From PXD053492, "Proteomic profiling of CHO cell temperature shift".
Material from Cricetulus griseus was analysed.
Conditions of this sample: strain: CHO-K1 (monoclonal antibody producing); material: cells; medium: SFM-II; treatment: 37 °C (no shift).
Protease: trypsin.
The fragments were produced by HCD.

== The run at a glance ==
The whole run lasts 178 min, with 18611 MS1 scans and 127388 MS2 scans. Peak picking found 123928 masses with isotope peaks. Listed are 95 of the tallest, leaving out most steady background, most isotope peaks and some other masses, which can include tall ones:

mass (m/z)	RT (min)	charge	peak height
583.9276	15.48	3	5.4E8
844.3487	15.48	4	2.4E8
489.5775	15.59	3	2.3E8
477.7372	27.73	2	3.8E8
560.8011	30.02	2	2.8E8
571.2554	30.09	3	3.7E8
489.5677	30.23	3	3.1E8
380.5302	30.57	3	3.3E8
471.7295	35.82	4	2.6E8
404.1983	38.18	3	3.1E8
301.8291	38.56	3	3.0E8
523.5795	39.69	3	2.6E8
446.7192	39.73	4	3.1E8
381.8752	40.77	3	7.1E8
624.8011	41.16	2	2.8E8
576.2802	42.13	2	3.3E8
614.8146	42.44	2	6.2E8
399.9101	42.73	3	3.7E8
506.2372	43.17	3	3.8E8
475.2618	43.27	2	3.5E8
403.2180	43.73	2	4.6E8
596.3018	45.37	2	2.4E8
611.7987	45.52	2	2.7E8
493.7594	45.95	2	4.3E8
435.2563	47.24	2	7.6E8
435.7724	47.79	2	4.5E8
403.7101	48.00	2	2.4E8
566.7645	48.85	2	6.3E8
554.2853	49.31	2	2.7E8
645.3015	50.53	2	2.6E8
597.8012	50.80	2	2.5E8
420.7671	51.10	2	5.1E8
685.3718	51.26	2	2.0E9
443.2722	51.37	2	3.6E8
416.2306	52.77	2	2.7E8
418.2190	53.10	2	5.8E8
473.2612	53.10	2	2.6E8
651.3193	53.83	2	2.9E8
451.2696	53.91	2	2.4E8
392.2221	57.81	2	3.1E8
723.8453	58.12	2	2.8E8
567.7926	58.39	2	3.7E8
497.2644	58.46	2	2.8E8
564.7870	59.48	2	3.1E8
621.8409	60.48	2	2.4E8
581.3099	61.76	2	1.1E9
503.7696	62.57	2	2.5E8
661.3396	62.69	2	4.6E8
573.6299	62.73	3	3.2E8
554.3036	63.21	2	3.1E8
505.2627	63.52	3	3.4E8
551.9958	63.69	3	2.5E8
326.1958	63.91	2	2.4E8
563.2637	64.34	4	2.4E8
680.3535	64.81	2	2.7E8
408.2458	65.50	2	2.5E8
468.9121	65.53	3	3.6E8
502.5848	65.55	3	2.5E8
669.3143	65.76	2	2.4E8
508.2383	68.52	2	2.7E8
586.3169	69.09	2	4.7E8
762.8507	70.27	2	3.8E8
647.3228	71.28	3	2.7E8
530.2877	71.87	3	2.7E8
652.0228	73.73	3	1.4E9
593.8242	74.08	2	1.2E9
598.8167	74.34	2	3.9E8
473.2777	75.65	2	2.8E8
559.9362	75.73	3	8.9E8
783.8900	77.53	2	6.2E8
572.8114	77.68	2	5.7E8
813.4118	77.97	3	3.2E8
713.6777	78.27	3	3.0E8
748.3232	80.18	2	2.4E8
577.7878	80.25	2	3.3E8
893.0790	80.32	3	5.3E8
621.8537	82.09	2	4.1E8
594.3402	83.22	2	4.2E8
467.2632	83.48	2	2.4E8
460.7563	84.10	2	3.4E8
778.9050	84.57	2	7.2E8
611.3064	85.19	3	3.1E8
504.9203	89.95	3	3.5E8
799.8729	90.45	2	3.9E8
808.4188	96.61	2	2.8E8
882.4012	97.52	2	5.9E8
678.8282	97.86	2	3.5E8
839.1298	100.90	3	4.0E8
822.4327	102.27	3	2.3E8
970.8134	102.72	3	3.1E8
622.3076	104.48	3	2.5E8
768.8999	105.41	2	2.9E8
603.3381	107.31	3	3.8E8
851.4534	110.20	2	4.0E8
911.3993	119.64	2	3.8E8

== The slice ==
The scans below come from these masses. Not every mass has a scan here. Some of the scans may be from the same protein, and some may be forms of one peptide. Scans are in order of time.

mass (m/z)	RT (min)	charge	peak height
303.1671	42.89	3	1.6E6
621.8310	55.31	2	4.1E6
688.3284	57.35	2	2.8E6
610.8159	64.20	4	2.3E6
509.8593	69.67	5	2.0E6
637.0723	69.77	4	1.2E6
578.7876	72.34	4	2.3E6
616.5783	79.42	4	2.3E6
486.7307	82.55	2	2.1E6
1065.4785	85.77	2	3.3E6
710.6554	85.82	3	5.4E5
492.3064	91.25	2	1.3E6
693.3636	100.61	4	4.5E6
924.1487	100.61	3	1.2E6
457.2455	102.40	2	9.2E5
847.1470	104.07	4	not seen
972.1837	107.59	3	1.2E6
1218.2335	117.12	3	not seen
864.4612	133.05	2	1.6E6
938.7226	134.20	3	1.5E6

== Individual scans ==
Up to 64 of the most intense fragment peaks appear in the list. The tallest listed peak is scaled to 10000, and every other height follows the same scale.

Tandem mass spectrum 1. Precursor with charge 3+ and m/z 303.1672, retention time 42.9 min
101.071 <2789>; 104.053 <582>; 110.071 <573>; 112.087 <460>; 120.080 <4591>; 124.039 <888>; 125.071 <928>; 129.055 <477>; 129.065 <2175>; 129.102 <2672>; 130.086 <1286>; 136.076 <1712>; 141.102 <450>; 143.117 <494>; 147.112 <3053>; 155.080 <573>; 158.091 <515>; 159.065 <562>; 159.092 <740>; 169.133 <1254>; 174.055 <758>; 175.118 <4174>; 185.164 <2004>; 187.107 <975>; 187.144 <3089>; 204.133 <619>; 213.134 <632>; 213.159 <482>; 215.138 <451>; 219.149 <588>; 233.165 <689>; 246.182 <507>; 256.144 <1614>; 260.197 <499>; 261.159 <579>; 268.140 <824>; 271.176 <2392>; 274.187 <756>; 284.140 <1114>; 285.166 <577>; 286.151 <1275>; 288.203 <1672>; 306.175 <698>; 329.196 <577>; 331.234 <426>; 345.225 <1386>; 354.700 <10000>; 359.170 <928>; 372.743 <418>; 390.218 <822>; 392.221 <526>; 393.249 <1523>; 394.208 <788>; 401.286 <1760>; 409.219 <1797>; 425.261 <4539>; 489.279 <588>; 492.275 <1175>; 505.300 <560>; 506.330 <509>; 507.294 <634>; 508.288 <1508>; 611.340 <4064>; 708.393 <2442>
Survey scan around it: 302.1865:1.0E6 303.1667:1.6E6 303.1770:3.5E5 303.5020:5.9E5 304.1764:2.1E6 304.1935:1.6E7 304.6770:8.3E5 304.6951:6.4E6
Shortlist:
* AGAPWHLR (firm, 99%)
Annotation: 101.071 -> a2; 110.071 -> immonium H; 112.087 -> immonium R-17; 129.065 -> b2; 158.091 -> y1-17; 159.092 -> immonium W; 175.118 -> y1; 213.134 -> y3(2+); 256.144 -> int(PW-28); 271.176 -> y2-17; 284.140 -> int(PW); 288.203 -> y2; 306.175 -> y4(2+); 354.700 -> y5(2+); 390.218 -> y6(2+); 425.261 -> y3; 611.340 -> y4; 708.393 -> y5

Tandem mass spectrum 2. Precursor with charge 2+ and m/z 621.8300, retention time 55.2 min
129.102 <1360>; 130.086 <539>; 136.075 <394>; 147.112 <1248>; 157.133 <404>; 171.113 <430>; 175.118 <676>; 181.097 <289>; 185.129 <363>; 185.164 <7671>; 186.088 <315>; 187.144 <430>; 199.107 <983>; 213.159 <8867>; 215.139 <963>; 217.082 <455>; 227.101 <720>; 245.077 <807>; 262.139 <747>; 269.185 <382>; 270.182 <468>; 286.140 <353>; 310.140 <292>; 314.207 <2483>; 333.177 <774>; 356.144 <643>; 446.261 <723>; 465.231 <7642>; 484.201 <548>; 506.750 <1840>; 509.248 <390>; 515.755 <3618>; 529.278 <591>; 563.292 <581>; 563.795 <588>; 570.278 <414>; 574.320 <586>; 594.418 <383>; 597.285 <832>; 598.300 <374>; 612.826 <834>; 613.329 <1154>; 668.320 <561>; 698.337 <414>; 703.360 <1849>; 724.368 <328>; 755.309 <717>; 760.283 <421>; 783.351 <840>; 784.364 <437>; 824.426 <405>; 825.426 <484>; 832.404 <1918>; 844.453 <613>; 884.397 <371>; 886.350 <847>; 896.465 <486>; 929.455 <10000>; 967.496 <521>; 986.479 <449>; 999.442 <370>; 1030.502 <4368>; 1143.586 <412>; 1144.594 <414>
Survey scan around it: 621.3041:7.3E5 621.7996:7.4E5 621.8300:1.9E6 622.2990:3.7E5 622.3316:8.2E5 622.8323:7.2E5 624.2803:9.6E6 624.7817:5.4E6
Shortlist:
* VLTPEEQLADK (firm, 99%)
Annotation: 129.102 -> y1-18; 130.086 -> y1-17; 147.112 -> y1; 157.133 -> int(LA-28); 171.113 -> int(TP-28); 181.097 -> int(TP-18); 185.129 -> int(LA); 185.164 -> a2; 187.144 -> int(LT-28); 199.107 -> int(TP); 213.159 -> b2; 215.139 -> int(LT); 227.101 -> int(PE); 262.139 -> y2; 314.207 -> b3; 333.177 -> y3; 356.144 -> int(PEE); 446.261 -> y4; 465.231 -> y8(2+); 484.201 -> int(PEEQ); 506.750 -> y9-18(2+); 515.755 -> y9(2+); 563.292 -> y10-18(2+); 563.795 -> y10-18(2+) isotope; 574.320 -> y5; 597.285 -> int(PEEQL); 612.826 -> precursor-18(2+); 613.329 -> precursor-18(2+) isotope; 668.320 -> int(PEEQLA); 703.360 -> y6; 832.404 -> y7; 929.455 -> y8; 1030.502 -> y9; 1143.586 -> y10; 1144.594 -> y10 isotope

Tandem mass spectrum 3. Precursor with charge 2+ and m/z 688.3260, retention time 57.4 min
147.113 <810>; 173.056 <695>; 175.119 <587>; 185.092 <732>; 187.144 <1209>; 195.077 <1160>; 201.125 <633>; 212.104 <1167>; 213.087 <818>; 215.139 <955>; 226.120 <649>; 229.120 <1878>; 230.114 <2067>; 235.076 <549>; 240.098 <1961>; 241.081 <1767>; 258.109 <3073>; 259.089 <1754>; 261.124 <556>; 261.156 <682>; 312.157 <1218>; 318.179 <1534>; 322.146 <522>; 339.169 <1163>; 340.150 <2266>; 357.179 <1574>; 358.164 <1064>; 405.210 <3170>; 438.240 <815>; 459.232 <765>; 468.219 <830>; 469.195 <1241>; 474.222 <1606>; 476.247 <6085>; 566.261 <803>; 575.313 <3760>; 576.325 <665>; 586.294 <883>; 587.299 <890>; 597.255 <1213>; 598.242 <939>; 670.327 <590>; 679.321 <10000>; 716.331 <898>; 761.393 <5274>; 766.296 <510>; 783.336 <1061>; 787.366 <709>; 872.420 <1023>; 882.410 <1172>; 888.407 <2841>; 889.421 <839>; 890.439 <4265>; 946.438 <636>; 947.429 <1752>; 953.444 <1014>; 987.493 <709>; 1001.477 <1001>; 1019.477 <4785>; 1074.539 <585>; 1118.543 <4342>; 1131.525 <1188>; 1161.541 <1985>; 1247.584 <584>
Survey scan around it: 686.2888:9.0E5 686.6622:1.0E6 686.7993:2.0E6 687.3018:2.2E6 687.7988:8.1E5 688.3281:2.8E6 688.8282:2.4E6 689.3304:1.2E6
Shortlist:
* QEVEEWVASGNK (firm, 99%)
Annotation: 147.113 -> y1; 201.125 -> int(EV-28); 229.120 -> int(EV); 230.114 -> a2; 240.098 -> b2-18; 241.081 -> b2-17; 258.109 -> b2; 261.156 -> y2; 318.179 -> y3; 339.169 -> b3-18; 340.150 -> b3-17; 357.179 -> b3; 358.164 -> int(EVE); 405.210 -> y4; 469.195 -> b4-17; 476.247 -> y5; 575.313 -> y6; 597.255 -> b5-18; 598.242 -> b5-17; 679.321 -> precursor-18(2+); 761.393 -> y7; 783.336 -> b6-18; 872.420 -> y8-18; 882.410 -> b7-18; 890.439 -> y8; 953.444 -> b8-18; 1001.477 -> y9-18; 1019.477 -> y9; 1118.543 -> y10; 1247.584 -> y11

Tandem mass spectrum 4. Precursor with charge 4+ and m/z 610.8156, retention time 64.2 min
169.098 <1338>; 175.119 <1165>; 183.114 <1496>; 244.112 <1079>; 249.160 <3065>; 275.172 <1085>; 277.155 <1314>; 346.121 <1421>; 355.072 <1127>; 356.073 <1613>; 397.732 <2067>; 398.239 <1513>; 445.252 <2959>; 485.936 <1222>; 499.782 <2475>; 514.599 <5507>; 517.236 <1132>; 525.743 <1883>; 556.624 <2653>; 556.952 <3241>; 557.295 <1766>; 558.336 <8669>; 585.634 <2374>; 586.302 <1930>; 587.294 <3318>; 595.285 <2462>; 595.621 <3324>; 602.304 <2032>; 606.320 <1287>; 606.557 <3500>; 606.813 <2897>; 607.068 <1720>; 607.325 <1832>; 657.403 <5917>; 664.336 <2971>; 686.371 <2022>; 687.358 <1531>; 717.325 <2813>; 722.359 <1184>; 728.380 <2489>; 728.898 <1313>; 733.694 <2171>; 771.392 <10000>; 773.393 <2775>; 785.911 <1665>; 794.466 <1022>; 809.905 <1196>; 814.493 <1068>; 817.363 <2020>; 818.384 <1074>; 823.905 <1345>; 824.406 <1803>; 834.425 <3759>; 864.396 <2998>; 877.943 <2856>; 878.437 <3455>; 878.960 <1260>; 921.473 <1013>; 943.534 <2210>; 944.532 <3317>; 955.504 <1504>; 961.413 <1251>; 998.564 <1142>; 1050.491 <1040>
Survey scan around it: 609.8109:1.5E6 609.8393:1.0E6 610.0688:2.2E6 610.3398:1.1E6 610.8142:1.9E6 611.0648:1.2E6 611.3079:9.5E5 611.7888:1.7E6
Shortlist:
* KIC[+57.0215]NAVSPDKDVDGFHVINVGR (firm, 99%)
Annotation: 175.119 -> y1; 346.121 -> int(C[+57.0215]NA); 397.732 -> y7(2+); 445.252 -> y4; 485.936 -> y13(3+); 499.782 -> y9(2+); 556.624 -> y15(3+); 557.295 -> b10(2+); 558.336 -> y5; 585.634 -> y16(3+); 587.294 -> b5; 595.285 -> b16(3+); 595.621 -> b16(3+) isotope; 606.320 -> precursor-18(4+); 606.557 -> precursor-17(4+); 606.813 -> precursor-17(4+) isotope; 607.068 -> precursor-17(4+) 2nd isotope; 657.403 -> y6; 664.336 -> b12(2+); 686.371 -> b6; 728.380 -> y13(2+); 733.694 -> y20(3+); 771.392 -> y21(3+); 773.393 -> b7; 785.911 -> y14(2+); 794.466 -> y7; 823.905 -> b15(2+); 824.406 -> b15(2+) isotope; 834.425 -> y15(2+); 877.943 -> y16(2+); 878.437 -> y16(2+) isotope; 998.564 -> y9

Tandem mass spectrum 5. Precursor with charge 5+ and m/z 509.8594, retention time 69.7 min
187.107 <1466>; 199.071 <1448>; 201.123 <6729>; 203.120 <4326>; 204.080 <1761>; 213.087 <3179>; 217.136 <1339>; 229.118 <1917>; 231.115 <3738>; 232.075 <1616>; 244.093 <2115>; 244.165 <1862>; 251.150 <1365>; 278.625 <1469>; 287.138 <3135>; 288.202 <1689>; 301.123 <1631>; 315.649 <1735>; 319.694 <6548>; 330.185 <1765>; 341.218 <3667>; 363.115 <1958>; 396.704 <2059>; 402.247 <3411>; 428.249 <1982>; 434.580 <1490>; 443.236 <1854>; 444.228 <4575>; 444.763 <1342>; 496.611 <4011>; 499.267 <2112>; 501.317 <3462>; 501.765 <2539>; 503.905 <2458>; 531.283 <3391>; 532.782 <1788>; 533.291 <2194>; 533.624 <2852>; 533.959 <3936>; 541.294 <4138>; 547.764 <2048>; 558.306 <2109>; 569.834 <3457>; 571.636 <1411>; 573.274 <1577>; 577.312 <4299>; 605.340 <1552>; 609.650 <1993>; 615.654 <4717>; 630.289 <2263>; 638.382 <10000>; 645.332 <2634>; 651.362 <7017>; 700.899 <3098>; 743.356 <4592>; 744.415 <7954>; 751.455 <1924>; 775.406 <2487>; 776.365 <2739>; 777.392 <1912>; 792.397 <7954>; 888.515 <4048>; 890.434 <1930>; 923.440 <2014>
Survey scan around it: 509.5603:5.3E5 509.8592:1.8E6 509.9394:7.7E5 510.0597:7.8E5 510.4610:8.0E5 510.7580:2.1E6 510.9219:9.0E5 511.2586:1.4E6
Shortlist:
* MVVNEGADGGQSVYHIHLHVLGGR (firm, 99%)
Annotation: 187.107 -> int(SV); 203.120 -> a2; 231.115 -> b2; 244.093 -> int(NE); 251.150 -> int(HI); 319.694 -> y6(2+); 330.185 -> b3; 402.247 -> y4; 434.580 -> y11(3+); 444.228 -> b4; 444.763 -> y8(2+); 496.611 -> y13(3+); 501.317 -> y5; 558.306 -> y15(3+); 569.834 -> y10(2+); 573.274 -> b5; 577.312 -> y16(3+); 615.654 -> y17(3+); 630.289 -> b6; 638.382 -> y6; 651.362 -> y11(2+); 700.899 -> y12(2+); 744.415 -> y13(2+); 751.455 -> y7; 888.515 -> y8

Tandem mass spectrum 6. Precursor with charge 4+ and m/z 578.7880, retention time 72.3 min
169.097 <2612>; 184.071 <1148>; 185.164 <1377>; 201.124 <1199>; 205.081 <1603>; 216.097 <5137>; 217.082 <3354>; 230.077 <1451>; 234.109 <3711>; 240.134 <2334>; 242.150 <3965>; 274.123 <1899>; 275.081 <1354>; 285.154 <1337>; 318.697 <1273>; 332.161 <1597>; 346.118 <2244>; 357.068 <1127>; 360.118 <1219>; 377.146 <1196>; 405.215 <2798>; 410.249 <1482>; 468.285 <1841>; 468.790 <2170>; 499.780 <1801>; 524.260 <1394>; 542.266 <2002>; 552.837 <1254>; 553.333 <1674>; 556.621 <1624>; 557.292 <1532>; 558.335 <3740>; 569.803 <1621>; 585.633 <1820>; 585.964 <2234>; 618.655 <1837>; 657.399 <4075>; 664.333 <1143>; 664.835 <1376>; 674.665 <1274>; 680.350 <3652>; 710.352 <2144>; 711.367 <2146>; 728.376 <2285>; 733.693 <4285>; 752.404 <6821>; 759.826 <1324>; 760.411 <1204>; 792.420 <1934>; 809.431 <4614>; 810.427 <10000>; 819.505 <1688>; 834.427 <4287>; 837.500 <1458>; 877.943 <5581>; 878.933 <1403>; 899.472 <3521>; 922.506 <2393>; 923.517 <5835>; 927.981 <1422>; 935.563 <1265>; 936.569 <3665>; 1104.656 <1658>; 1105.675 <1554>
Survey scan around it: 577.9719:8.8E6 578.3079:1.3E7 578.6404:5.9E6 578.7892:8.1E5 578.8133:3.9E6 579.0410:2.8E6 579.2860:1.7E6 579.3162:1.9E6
Relative to scan 4, the neutral mass is about 128.11 Da lighter. The peaks in common include scan 4's y5, y6, y9(2+), y15(2+), y15(3+), y16(2+), y16(3+) and y20(3+). Shifted by that mass, divided by the ion's charge: scan 4's y13(2+) to 664.333 (y12(2+) here).
Shortlist:
* IC[+57.0215]NAVSPDKDVDGFHVINVGR (firm, 99%)
Annotation: 274.123 -> b2; 285.154 -> int(NAV); 346.118 -> int(C[+57.0215]NA); 499.780 -> y9(2+); 556.621 -> y15(3+); 557.292 -> y10(2+); 558.335 -> y5; 585.633 -> y16(3+); 585.964 -> y16(3+) isotope; 618.655 -> y17(3+); 657.399 -> y6; 664.333 -> y12(2+); 664.835 -> y12(2+) isotope; 680.350 -> y19(3+); 733.693 -> y20(3+); 834.427 -> y15(2+); 877.943 -> y16(2+)

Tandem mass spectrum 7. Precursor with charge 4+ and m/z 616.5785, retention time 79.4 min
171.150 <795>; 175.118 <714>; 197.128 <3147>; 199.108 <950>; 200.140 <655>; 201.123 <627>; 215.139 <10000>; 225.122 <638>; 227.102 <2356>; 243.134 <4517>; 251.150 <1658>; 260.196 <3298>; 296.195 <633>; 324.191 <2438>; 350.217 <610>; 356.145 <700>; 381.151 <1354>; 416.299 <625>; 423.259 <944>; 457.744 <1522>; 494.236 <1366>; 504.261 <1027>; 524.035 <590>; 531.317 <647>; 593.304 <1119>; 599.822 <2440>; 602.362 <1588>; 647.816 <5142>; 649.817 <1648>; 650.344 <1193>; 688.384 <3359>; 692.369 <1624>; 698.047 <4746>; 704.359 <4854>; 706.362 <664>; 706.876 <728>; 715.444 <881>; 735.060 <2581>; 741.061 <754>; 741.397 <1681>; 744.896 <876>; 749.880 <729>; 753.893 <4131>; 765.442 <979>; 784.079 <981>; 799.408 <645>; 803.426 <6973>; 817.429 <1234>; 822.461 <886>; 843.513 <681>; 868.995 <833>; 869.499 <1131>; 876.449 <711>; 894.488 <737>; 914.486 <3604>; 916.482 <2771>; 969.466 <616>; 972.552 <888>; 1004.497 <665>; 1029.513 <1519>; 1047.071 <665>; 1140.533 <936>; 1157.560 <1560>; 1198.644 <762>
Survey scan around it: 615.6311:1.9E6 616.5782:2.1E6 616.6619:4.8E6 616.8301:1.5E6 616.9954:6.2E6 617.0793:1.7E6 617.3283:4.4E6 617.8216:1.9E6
Shortlist:
* LEEPEEPKVLTPEEQLADKLR (firm, 99%)
Annotation: 175.118 -> y1; 200.140 -> y3-17(2+); 215.139 -> a2; 225.122 -> b2-18; 243.134 -> b2; 356.145 -> int(EEP); 416.299 -> y3; 531.317 -> y4; 599.822 -> y10(2+); 602.362 -> y5; 650.344 -> y11(2+); 698.047 -> y18(3+); 715.444 -> y6; 741.061 -> y19(3+); 741.397 -> y19(3+) isotope; 784.079 -> y20(3+); 843.513 -> y7; 868.995 -> y15(2+); 869.499 -> y15(2+) isotope; 972.552 -> y8; 1198.644 -> y10
Looks chimeric with: EIVVIHQDPEALEDIK (3+, m/z 616.66): 260.196 -> y2; 688.384 -> y6; 817.429 -> y7; 914.486 -> y8; 1029.513 -> y9

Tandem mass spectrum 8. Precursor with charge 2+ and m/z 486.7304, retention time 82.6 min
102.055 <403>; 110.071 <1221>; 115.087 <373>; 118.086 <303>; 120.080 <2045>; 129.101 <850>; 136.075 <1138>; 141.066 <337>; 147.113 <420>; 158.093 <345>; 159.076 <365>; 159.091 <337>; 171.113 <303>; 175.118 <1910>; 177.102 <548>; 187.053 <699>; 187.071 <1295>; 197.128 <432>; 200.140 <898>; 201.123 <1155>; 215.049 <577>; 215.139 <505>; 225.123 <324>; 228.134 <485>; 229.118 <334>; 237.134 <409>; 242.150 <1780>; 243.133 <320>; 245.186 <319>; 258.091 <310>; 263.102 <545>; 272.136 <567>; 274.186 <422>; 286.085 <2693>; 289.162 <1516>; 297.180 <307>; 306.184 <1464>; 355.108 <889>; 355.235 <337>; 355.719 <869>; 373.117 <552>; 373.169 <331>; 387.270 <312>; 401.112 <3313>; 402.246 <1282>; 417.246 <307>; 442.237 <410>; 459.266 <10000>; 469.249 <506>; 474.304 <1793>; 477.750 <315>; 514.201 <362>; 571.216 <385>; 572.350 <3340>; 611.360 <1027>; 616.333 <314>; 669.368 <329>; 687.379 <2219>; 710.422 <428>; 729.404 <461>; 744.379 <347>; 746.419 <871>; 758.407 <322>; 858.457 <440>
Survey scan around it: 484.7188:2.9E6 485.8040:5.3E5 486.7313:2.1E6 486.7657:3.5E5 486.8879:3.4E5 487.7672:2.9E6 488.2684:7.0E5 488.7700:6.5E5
Shortlist:
* C[+39.9949]AADLGLNR (fair, 75%)
Annotation: 158.093 -> y1-17; 159.076 -> int(AD-28); 171.113 -> int(LG); 175.118 -> y1; 187.053 -> a2; 187.071 -> int(AD); 200.140 -> int(LN-28); 201.123 -> int(DL-28); 215.049 -> b2; 228.134 -> int(LN); 229.118 -> int(DL); 258.091 -> a3; 272.136 -> y2-17; 286.085 -> b3; 289.162 -> y2; 373.117 -> a4; 401.112 -> b4; 402.246 -> y3; 442.237 -> y4-17; 459.266 -> y4; 514.201 -> b5; 571.216 -> b6; 572.350 -> y5; 669.368 -> y6-18; 687.379 -> y6; 758.407 -> y7

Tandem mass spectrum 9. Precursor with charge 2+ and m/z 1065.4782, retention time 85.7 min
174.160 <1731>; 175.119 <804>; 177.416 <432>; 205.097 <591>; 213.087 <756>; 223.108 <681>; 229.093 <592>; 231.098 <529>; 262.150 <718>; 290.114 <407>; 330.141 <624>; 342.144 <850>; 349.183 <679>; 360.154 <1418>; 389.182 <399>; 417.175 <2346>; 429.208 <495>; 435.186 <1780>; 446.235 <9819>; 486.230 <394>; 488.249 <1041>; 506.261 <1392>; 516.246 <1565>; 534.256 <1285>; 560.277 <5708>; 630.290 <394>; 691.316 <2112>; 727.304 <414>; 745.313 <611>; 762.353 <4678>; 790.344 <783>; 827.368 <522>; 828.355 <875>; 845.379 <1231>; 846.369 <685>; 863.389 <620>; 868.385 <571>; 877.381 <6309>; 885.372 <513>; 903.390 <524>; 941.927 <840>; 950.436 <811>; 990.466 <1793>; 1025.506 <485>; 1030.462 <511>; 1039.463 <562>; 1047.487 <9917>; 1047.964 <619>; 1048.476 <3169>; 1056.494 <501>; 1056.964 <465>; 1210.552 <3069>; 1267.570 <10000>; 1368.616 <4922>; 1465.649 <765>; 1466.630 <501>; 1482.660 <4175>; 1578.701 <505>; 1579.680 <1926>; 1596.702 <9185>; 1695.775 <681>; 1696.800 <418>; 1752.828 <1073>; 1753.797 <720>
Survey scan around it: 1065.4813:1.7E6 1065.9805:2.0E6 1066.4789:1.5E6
Shortlist:
* ETFGVNNTGYGIDAMNPSSR (firm, 99%)
Annotation: 175.119 -> y1; 205.097 -> int(FG); 213.087 -> b2-18; 229.093 -> int(NN); 231.098 -> b2; 262.150 -> y2; 330.141 -> int(NNT); 349.183 -> y3; 360.154 -> b3-18; 417.175 -> b4-18; 429.208 -> y4-17; 435.186 -> b4; 446.235 -> y4; 506.261 -> a5; 516.246 -> b5-18; 534.256 -> b5; 560.277 -> y5; 630.290 -> b6-18; 691.316 -> y6; 745.313 -> b7-17; 790.344 -> y15-17(2+); 845.379 -> b8-18; 846.369 -> b8-17; 863.389 -> b8; 868.385 -> y17-17(2+); 877.381 -> y8; 903.390 -> b9-17; 941.927 -> y18-17(2+); 950.436 -> y18(2+); 990.466 -> y9; 1030.462 -> y10-17; 1047.487 -> y10; 1056.964 -> precursor-17(2+); 1210.552 -> y11; 1267.570 -> y12; 1368.616 -> b13; 1465.649 -> y14-17; 1482.660 -> y14; 1578.701 -> y15-18; 1579.680 -> y15-17; 1596.702 -> y15; 1695.775 -> y16

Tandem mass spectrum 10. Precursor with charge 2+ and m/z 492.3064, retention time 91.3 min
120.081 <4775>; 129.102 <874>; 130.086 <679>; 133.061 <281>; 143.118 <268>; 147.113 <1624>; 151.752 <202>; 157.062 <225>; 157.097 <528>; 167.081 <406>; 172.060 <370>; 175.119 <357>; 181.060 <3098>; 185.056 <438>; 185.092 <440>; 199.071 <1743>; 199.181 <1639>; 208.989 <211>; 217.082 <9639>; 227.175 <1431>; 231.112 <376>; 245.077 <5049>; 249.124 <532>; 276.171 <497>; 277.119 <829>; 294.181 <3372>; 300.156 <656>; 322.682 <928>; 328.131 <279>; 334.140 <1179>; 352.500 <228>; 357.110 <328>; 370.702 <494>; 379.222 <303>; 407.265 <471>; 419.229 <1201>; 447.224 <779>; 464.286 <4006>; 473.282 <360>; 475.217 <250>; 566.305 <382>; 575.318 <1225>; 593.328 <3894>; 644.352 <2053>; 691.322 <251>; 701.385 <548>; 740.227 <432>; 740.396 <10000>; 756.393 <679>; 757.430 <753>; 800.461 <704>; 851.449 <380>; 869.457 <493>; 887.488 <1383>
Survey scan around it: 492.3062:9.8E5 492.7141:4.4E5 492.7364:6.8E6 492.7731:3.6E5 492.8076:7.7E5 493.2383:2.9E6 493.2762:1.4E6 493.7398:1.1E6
Shortlist: no confident match

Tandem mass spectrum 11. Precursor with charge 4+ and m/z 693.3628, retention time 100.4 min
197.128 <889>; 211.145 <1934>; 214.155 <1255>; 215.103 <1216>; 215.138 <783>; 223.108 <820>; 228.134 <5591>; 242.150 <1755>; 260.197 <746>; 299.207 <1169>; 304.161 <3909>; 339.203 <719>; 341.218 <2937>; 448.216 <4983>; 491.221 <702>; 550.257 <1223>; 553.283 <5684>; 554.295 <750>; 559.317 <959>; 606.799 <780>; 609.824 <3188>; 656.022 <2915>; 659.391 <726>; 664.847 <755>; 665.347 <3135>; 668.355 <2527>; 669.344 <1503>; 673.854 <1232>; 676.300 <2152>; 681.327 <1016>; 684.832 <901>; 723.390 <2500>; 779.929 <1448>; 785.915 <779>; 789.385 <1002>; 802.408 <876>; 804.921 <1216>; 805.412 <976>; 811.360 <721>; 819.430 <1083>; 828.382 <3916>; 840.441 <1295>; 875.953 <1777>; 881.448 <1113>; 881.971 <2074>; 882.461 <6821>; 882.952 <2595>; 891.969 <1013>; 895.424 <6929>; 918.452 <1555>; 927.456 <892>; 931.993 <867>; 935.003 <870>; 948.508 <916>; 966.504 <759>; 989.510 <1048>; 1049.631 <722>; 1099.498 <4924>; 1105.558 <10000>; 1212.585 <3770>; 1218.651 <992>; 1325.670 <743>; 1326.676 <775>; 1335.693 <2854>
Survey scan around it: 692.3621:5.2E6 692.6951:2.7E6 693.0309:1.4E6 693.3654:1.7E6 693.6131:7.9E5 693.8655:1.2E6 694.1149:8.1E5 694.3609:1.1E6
Shortlist:
* KLNNDENVDGLLVQLPLPEHIDER (firm, 99%)
Annotation: 211.145 -> int(LP); 214.155 -> int(QL-28); 215.103 -> int(VD); 228.134 -> int(LN); 242.150 -> int(QL); 304.161 -> y2; 339.203 -> b3-17; 341.218 -> int(LVQ); 448.216 -> y7(2+); 550.257 -> b10(2+); 553.283 -> y9(2+); 606.799 -> b11(2+); 609.824 -> y10(2+); 664.847 -> y11-18(2+); 665.347 -> y11-17(2+); 673.854 -> y11(2+); 723.390 -> y12(2+); 779.929 -> y13(2+); 811.360 -> b7-17; 828.382 -> b7; 881.448 -> y23(3+); 881.971 -> b16(2+); 895.424 -> y7; 927.456 -> b8; 1099.498 -> b10; 1105.558 -> y9; 1212.585 -> b11; 1218.651 -> y10; 1325.670 -> b12; 1326.676 -> b12 isotope
Looks chimeric with: ALLGPALKDAVLELNASNDR (3+, m/z 694.05): 491.221 -> y4; 676.300 -> y6; 789.385 -> y7; 1049.631 -> b11

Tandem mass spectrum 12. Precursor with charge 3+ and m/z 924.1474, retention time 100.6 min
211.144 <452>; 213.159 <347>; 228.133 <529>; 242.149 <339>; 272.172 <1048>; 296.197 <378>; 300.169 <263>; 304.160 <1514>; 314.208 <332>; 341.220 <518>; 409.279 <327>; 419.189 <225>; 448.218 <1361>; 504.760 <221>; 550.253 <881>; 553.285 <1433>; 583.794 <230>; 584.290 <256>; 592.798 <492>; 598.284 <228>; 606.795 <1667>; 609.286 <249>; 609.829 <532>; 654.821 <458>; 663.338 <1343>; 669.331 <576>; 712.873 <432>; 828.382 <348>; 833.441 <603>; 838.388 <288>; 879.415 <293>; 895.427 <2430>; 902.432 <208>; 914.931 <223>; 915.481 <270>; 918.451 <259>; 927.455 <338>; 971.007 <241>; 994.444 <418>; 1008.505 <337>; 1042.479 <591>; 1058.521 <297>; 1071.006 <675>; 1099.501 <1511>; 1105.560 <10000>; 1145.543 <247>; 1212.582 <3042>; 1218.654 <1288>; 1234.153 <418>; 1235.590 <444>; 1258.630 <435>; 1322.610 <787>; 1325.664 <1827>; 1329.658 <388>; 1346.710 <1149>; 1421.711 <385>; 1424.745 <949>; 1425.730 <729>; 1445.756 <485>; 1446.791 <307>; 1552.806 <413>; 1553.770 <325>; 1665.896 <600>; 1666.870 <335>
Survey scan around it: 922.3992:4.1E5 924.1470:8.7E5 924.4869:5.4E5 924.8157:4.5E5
Same neutral mass as scan 11, in a different charge state and at about the same time. Shared peaks include that scan's b12, y2, y7, y7(2+), y9, y9(2+), y10 and y10(2+).
Shortlist:
* KLNNDENVDGLLVQLPLPEHIDER (firm, 99%)
Annotation: 211.144 -> int(LP); 228.133 -> int(LN); 242.149 -> int(QL); 304.160 -> y2; 341.220 -> int(LVQ); 419.189 -> y3; 448.218 -> y7(2+); 504.760 -> y8(2+); 550.253 -> b10(2+); 553.285 -> y9(2+); 598.284 -> b11-17(2+); 606.795 -> b11(2+); 609.829 -> y10(2+); 654.821 -> b12-17(2+); 663.338 -> b12(2+); 669.331 -> y5; 712.873 -> b13(2+); 828.382 -> b7; 833.441 -> b15(2+); 895.427 -> y7; 927.455 -> b8; 1008.505 -> y8; 1042.479 -> b9; 1099.501 -> b10; 1105.560 -> y9; 1212.582 -> b11; 1218.654 -> y10; 1234.153 -> b22(2+); 1325.664 -> b12; 1329.658 -> y11-17; 1346.710 -> y11; 1424.745 -> b13; 1445.756 -> y12; 1552.806 -> b14; 1665.896 -> b15
Looks chimeric with: VLTLVSQIDVNNEFEK (2+, m/z 924.49): 213.159 -> b2; 314.208 -> b3; 879.415 -> y7; 994.444 -> y8; 1235.590 -> y10

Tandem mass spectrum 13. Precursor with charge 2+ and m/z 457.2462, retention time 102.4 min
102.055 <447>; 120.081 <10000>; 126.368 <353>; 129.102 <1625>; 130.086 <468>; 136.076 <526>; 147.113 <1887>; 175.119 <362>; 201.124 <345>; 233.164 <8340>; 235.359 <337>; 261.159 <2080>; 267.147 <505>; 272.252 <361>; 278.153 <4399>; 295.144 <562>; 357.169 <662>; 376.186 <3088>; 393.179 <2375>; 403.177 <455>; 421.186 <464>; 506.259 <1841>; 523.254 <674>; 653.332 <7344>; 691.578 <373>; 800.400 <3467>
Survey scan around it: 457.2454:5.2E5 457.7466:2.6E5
Shortlist:
* LFFLDMK (firm, 99%)
Annotation: 120.081 -> immonium F; 129.102 -> y1-18; 130.086 -> y1-17; 147.113 -> y1; 233.164 -> a2; 261.159 -> b2; 267.147 -> int(FF-28); 278.153 -> y2; 295.144 -> int(FF); 376.186 -> int(FLD); 393.179 -> y3; 506.259 -> y4; 523.254 -> int(FFLD); 653.332 -> y5; 800.400 -> y6

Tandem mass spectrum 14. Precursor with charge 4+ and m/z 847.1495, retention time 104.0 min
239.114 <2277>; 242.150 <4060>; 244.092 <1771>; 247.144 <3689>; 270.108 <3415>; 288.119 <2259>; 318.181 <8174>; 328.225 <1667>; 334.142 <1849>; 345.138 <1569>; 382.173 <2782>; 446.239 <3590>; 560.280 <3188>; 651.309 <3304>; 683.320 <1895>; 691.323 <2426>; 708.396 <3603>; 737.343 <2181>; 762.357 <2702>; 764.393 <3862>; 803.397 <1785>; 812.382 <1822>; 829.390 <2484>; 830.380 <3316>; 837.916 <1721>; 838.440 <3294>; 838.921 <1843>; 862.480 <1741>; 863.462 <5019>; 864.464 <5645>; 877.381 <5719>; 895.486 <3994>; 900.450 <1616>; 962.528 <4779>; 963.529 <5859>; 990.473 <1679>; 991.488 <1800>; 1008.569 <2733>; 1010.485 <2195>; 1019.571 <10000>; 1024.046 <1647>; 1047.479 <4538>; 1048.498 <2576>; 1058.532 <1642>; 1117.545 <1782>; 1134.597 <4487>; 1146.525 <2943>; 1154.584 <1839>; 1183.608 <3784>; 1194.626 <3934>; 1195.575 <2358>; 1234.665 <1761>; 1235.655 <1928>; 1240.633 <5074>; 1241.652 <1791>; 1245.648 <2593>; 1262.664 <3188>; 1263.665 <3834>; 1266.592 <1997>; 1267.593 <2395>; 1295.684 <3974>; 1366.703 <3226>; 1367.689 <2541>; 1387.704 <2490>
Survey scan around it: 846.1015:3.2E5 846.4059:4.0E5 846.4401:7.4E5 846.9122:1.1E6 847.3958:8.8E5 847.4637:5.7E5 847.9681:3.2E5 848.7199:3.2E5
Against scan 9, this peptide measures about 1255.63 Da heavier. Recurring here: scan 9's y4, y5, y6, y8, y9, y10 and y12.
Shortlist:
* LQEESDLELAKETFGVNNTGYGIDAMNPSSR (good, 90%)
Annotation: 242.150 -> b2; 446.239 -> y4; 560.280 -> y5; 691.323 -> y6; 762.357 -> y7; 877.381 -> y8; 990.473 -> y9; 1047.479 -> y10; 1267.593 -> y12; 1367.689 -> b12-18
Looks chimeric with: TILATGELGSLTNIYK (2+, m/z 847.47): 328.225 -> b3; 895.486 -> y8; 1008.569 -> y9; 1295.684 -> y12

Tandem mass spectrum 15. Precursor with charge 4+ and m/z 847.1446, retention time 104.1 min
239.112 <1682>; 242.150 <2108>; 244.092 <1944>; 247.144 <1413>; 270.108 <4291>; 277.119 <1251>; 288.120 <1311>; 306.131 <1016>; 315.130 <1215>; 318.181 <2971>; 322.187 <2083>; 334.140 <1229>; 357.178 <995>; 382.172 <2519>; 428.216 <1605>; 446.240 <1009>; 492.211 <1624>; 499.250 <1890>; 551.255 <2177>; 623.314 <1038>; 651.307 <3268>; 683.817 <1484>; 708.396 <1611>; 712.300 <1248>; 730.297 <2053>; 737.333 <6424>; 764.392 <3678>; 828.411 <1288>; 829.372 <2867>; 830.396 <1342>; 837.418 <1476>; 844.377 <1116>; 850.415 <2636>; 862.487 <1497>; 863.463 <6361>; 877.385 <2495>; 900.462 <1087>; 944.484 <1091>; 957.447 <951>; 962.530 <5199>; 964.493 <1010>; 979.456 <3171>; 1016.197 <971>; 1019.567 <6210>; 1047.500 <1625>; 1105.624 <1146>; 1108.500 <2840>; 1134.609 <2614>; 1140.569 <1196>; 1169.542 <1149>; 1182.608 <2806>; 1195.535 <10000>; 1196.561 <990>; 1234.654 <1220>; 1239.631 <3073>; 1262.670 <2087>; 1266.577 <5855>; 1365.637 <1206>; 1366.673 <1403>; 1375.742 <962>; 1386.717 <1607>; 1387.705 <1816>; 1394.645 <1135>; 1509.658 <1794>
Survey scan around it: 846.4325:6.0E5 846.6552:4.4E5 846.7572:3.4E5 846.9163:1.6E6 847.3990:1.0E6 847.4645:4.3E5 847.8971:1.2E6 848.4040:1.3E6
The same precursor as scan 14 and at about the same time. Recurring here: scan 14's b2, y4, y8 and y10.
Shortlist:
* LQEESDLELAKETFGVNNTGYGIDAMNPSSR (tentative, 60%)
Annotation: 242.150 -> b2; 446.240 -> y4; 877.385 -> y8; 1047.500 -> y10; 1239.631 -> b11-17

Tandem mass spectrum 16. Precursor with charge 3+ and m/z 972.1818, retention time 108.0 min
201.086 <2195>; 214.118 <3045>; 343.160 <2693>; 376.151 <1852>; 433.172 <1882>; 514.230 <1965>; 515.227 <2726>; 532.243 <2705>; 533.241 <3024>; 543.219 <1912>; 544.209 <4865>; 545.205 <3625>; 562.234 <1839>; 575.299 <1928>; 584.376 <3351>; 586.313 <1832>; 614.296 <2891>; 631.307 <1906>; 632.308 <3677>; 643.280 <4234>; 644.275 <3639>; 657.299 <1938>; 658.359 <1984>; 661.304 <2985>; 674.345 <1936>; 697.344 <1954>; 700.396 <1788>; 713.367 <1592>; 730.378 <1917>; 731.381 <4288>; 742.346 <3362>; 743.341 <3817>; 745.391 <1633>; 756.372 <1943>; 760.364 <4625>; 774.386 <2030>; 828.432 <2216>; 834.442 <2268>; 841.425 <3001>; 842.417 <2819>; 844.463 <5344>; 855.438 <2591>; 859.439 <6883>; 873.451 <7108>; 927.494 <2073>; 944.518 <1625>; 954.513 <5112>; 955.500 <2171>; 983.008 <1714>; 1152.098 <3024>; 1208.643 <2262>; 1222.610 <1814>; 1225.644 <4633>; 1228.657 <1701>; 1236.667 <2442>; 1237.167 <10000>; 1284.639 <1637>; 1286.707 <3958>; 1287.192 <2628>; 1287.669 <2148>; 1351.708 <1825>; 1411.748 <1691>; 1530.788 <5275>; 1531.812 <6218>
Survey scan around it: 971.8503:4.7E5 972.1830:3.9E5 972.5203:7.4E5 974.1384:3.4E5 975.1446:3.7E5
Shortlist:
* AAAEVGIN[+0.9840]SETIVKPASISEEELLSSIR (tentative, 50%)
Annotation: 214.118 -> b3; 343.160 -> b4; 1152.098 -> y21(2+); 1208.643 -> y22(2+); 1530.788 -> y14

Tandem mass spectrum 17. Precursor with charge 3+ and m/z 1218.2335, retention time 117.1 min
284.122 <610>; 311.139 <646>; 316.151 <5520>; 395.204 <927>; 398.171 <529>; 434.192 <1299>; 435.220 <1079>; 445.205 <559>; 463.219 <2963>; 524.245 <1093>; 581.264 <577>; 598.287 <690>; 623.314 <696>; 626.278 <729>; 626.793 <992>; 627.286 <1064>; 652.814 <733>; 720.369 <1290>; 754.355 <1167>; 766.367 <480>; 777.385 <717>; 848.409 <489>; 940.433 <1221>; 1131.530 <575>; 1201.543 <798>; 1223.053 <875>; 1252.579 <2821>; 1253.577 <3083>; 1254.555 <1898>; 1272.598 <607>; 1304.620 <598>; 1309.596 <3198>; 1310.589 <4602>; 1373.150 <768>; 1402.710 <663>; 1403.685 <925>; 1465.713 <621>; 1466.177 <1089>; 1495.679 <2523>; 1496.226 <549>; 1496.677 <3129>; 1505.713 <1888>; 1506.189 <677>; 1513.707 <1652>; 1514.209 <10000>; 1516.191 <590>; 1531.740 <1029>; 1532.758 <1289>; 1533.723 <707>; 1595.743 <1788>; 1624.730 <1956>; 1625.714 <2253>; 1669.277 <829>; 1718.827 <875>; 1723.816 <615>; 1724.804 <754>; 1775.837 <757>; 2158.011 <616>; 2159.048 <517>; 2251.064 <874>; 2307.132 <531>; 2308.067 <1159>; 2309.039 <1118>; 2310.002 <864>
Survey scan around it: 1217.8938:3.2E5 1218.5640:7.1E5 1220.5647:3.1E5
Shortlist:
* SEVFYPGETVVHGPGEATAVEWGPN[+0.9840]TWMVEYGR (tentative, 50%)
Annotation: 311.139 -> int(FY); 316.151 -> b3; 395.204 -> y3; 445.205 -> b4-18; 463.219 -> b4; 524.245 -> y4; 598.287 -> a5; 623.314 -> y5; 626.278 -> b5; 627.286 -> y10(2+); 754.355 -> y6; 940.433 -> y7; 1223.053 -> y22(2+); 1253.577 -> y10; 1272.598 -> y23(2+); 1310.589 -> y11; 1496.677 -> y12; 1505.713 -> y28-17(2+); 1514.209 -> y28(2+); 1595.743 -> y29(2+); 1625.714 -> y13; 1669.277 -> y30(2+); 1718.827 -> y31(2+); 1724.804 -> y14; 2308.067 -> y21

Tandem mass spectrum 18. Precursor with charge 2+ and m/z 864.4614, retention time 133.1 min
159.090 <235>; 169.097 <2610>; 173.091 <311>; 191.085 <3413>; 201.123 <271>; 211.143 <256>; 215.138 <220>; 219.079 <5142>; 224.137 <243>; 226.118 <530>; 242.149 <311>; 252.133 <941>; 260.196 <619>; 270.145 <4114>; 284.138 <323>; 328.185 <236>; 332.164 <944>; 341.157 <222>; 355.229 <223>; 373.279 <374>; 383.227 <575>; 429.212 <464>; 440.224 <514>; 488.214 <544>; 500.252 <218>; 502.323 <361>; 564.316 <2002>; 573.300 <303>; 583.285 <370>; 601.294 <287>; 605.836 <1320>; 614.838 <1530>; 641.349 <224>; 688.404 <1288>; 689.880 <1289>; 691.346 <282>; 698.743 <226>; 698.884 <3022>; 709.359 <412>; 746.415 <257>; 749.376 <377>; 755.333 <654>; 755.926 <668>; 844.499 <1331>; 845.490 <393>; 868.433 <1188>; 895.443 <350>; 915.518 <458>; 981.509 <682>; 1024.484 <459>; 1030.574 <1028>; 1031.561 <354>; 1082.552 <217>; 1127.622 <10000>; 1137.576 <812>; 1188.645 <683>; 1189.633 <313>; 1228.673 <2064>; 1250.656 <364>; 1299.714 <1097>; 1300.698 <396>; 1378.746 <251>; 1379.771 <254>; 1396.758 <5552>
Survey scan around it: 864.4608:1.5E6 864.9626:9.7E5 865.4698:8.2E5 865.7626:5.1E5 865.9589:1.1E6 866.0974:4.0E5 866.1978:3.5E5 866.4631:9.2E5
Shortlist:
* SMLPATPWGVWEIIK (firm, 99%)
Annotation: 159.090 -> immonium W; 169.097 -> int(PA); 173.091 -> int(AT); 191.085 -> a2; 211.143 -> int(LP); 219.079 -> b2; 252.133 -> int(PAT-18); 260.196 -> y2; 270.145 -> int(PAT); 284.138 -> int(PW); 332.164 -> b3; 373.279 -> y3; 383.227 -> int(LPAT); 429.212 -> b4; 500.252 -> b5; 502.323 -> y4; 564.316 -> y9(2+); 583.285 -> b6-18; 601.294 -> b6; 605.836 -> y10-18(2+); 614.838 -> y10(2+); 641.349 -> y11-18(2+); 688.404 -> y5; 689.880 -> y12-18(2+); 698.884 -> y12(2+); 746.415 -> y13-18(2+); 844.499 -> y7; 1030.574 -> y8; 1127.622 -> y9; 1228.673 -> y10; 1299.714 -> y11; 1378.746 -> y12-18; 1396.758 -> y12

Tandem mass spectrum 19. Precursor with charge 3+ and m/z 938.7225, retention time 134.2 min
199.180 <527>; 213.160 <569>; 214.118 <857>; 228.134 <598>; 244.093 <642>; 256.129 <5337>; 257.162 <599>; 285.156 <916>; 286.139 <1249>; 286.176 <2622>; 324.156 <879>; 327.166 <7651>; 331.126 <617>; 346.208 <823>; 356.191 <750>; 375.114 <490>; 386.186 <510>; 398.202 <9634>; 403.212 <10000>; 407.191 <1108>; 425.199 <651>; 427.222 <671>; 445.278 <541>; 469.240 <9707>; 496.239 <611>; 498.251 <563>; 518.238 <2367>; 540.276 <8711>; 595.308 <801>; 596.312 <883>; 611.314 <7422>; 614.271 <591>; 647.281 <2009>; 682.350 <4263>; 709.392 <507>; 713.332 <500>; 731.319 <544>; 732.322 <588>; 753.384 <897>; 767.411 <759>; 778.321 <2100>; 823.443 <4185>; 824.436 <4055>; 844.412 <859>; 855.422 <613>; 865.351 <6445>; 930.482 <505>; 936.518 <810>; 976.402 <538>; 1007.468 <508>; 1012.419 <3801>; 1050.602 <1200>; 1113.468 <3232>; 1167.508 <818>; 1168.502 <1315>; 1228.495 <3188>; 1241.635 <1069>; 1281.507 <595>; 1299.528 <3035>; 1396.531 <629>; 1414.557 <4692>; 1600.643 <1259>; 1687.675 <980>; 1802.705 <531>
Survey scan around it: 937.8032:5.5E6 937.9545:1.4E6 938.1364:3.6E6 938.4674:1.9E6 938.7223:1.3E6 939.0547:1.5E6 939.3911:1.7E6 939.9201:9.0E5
Shortlist:
* [+42.0106]-AAAAAAAAAAGDSDSWDADTFSMEDPMR (firm, 99%)
Annotation: 214.118 -> int(AAA); 228.134 -> a3; 244.093 -> int(AGD); 256.129 -> b3; 285.156 -> int(AAAA); 327.166 -> b4; 331.126 -> int(AGDS); 375.114 -> int(GDSD); 386.186 -> y3-17; 398.202 -> b5; 403.212 -> y3; 469.240 -> b6; 518.238 -> y4; 540.276 -> b7; 611.314 -> b8; 647.281 -> y5; 682.350 -> b9; 753.384 -> b10; 778.321 -> y6; 865.351 -> y7; 1012.419 -> y8; 1113.468 -> y9; 1228.495 -> y10; 1299.528 -> y11; 1414.557 -> y12; 1600.643 -> y13; 1687.675 -> y14; 1802.705 -> y15
Looks chimeric with: DGILSDEIYC[+57.0215]PPETAVLLGSYAVQAK (3+, m/z 937.13): 286.139 -> b3; 346.208 -> y3; 445.278 -> y4; 936.518 -> y9

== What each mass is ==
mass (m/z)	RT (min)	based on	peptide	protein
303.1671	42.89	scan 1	AGAPWHLR	Med18
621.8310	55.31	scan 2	VLTPEEQLADK	Eif3j
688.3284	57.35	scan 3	QEVEEWVASGNK	Mthfd2
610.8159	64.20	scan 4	KIC[+57.0215]NAVSPDKDVDGFHVINVGR	Mthfd2
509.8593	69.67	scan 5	MVVNEGADGGQSVYHIHLHVLGGR	Hint1
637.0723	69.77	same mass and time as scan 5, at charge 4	MVVNEGADGGQSVYHIHLHVLGGR	Hint1
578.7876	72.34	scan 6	IC[+57.0215]NAVSPDKDVDGFHVINVGR	Mthfd2
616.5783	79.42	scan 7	LEEPEEPKVLTPEEQLADKLR	Eif3j
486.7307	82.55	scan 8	C[+39.9949]AADLGLNR (uncertain)	Hint1, if the peptide is right
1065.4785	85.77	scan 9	ETFGVNNTGYGIDAMNPSSR	Eif3j
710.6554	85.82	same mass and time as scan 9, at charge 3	ETFGVNNTGYGIDAMNPSSR	Eif3j
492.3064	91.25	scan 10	not assigned	-
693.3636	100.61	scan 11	KLNNDENVDGLLVQLPLPEHIDER	Mthfd2
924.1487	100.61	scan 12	KLNNDENVDGLLVQLPLPEHIDER	Mthfd2
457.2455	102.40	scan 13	LFFLDMK	long-chain-fatty-acid--CoA ligase (A0A061IIX3)
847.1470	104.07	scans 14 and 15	LQEESDLELAKETFGVNNTGYGIDAMNPSSR	Eif3j
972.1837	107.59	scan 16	AAAEVGIN[+0.9840]SETIVKPASISEEELLSSIR (uncertain)	Mthfd2, if the peptide is right
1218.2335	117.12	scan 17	SEVFYPGETVVHGPGEATAVEWGPN[+0.9840]TWMVEYGR (uncertain)	Sigmar1, if the peptide is right
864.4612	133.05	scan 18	SMLPATPWGVWEIIK	Mthfd2
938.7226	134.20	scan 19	[+42.0106]-AAAAAAAAAAGDSDSWDADTFSMEDPMR	Eif3j

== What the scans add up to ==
- Scans 2, 7, 9, 14 and 19: 5 peptides of Eukaryotic translation initiation factor 3 subunit J (Eif3j, A0A8C2LMG5). These scans cover residues 2-29, 102-122 and 126-156 of its 261 residues. Scan 15 may belong here too.
- Scans 3, 4, 6, 11, 12 and 18: 5 peptides of Bifunctional methylenetetrahydrofolate dehydrogenase/cyclohydrolase, mitochondrial (Mthfd2, G3I4A7). These scans cover residues 55-66, 119-164 and 171-185 of its 350 residues. Scan 16 may belong here too.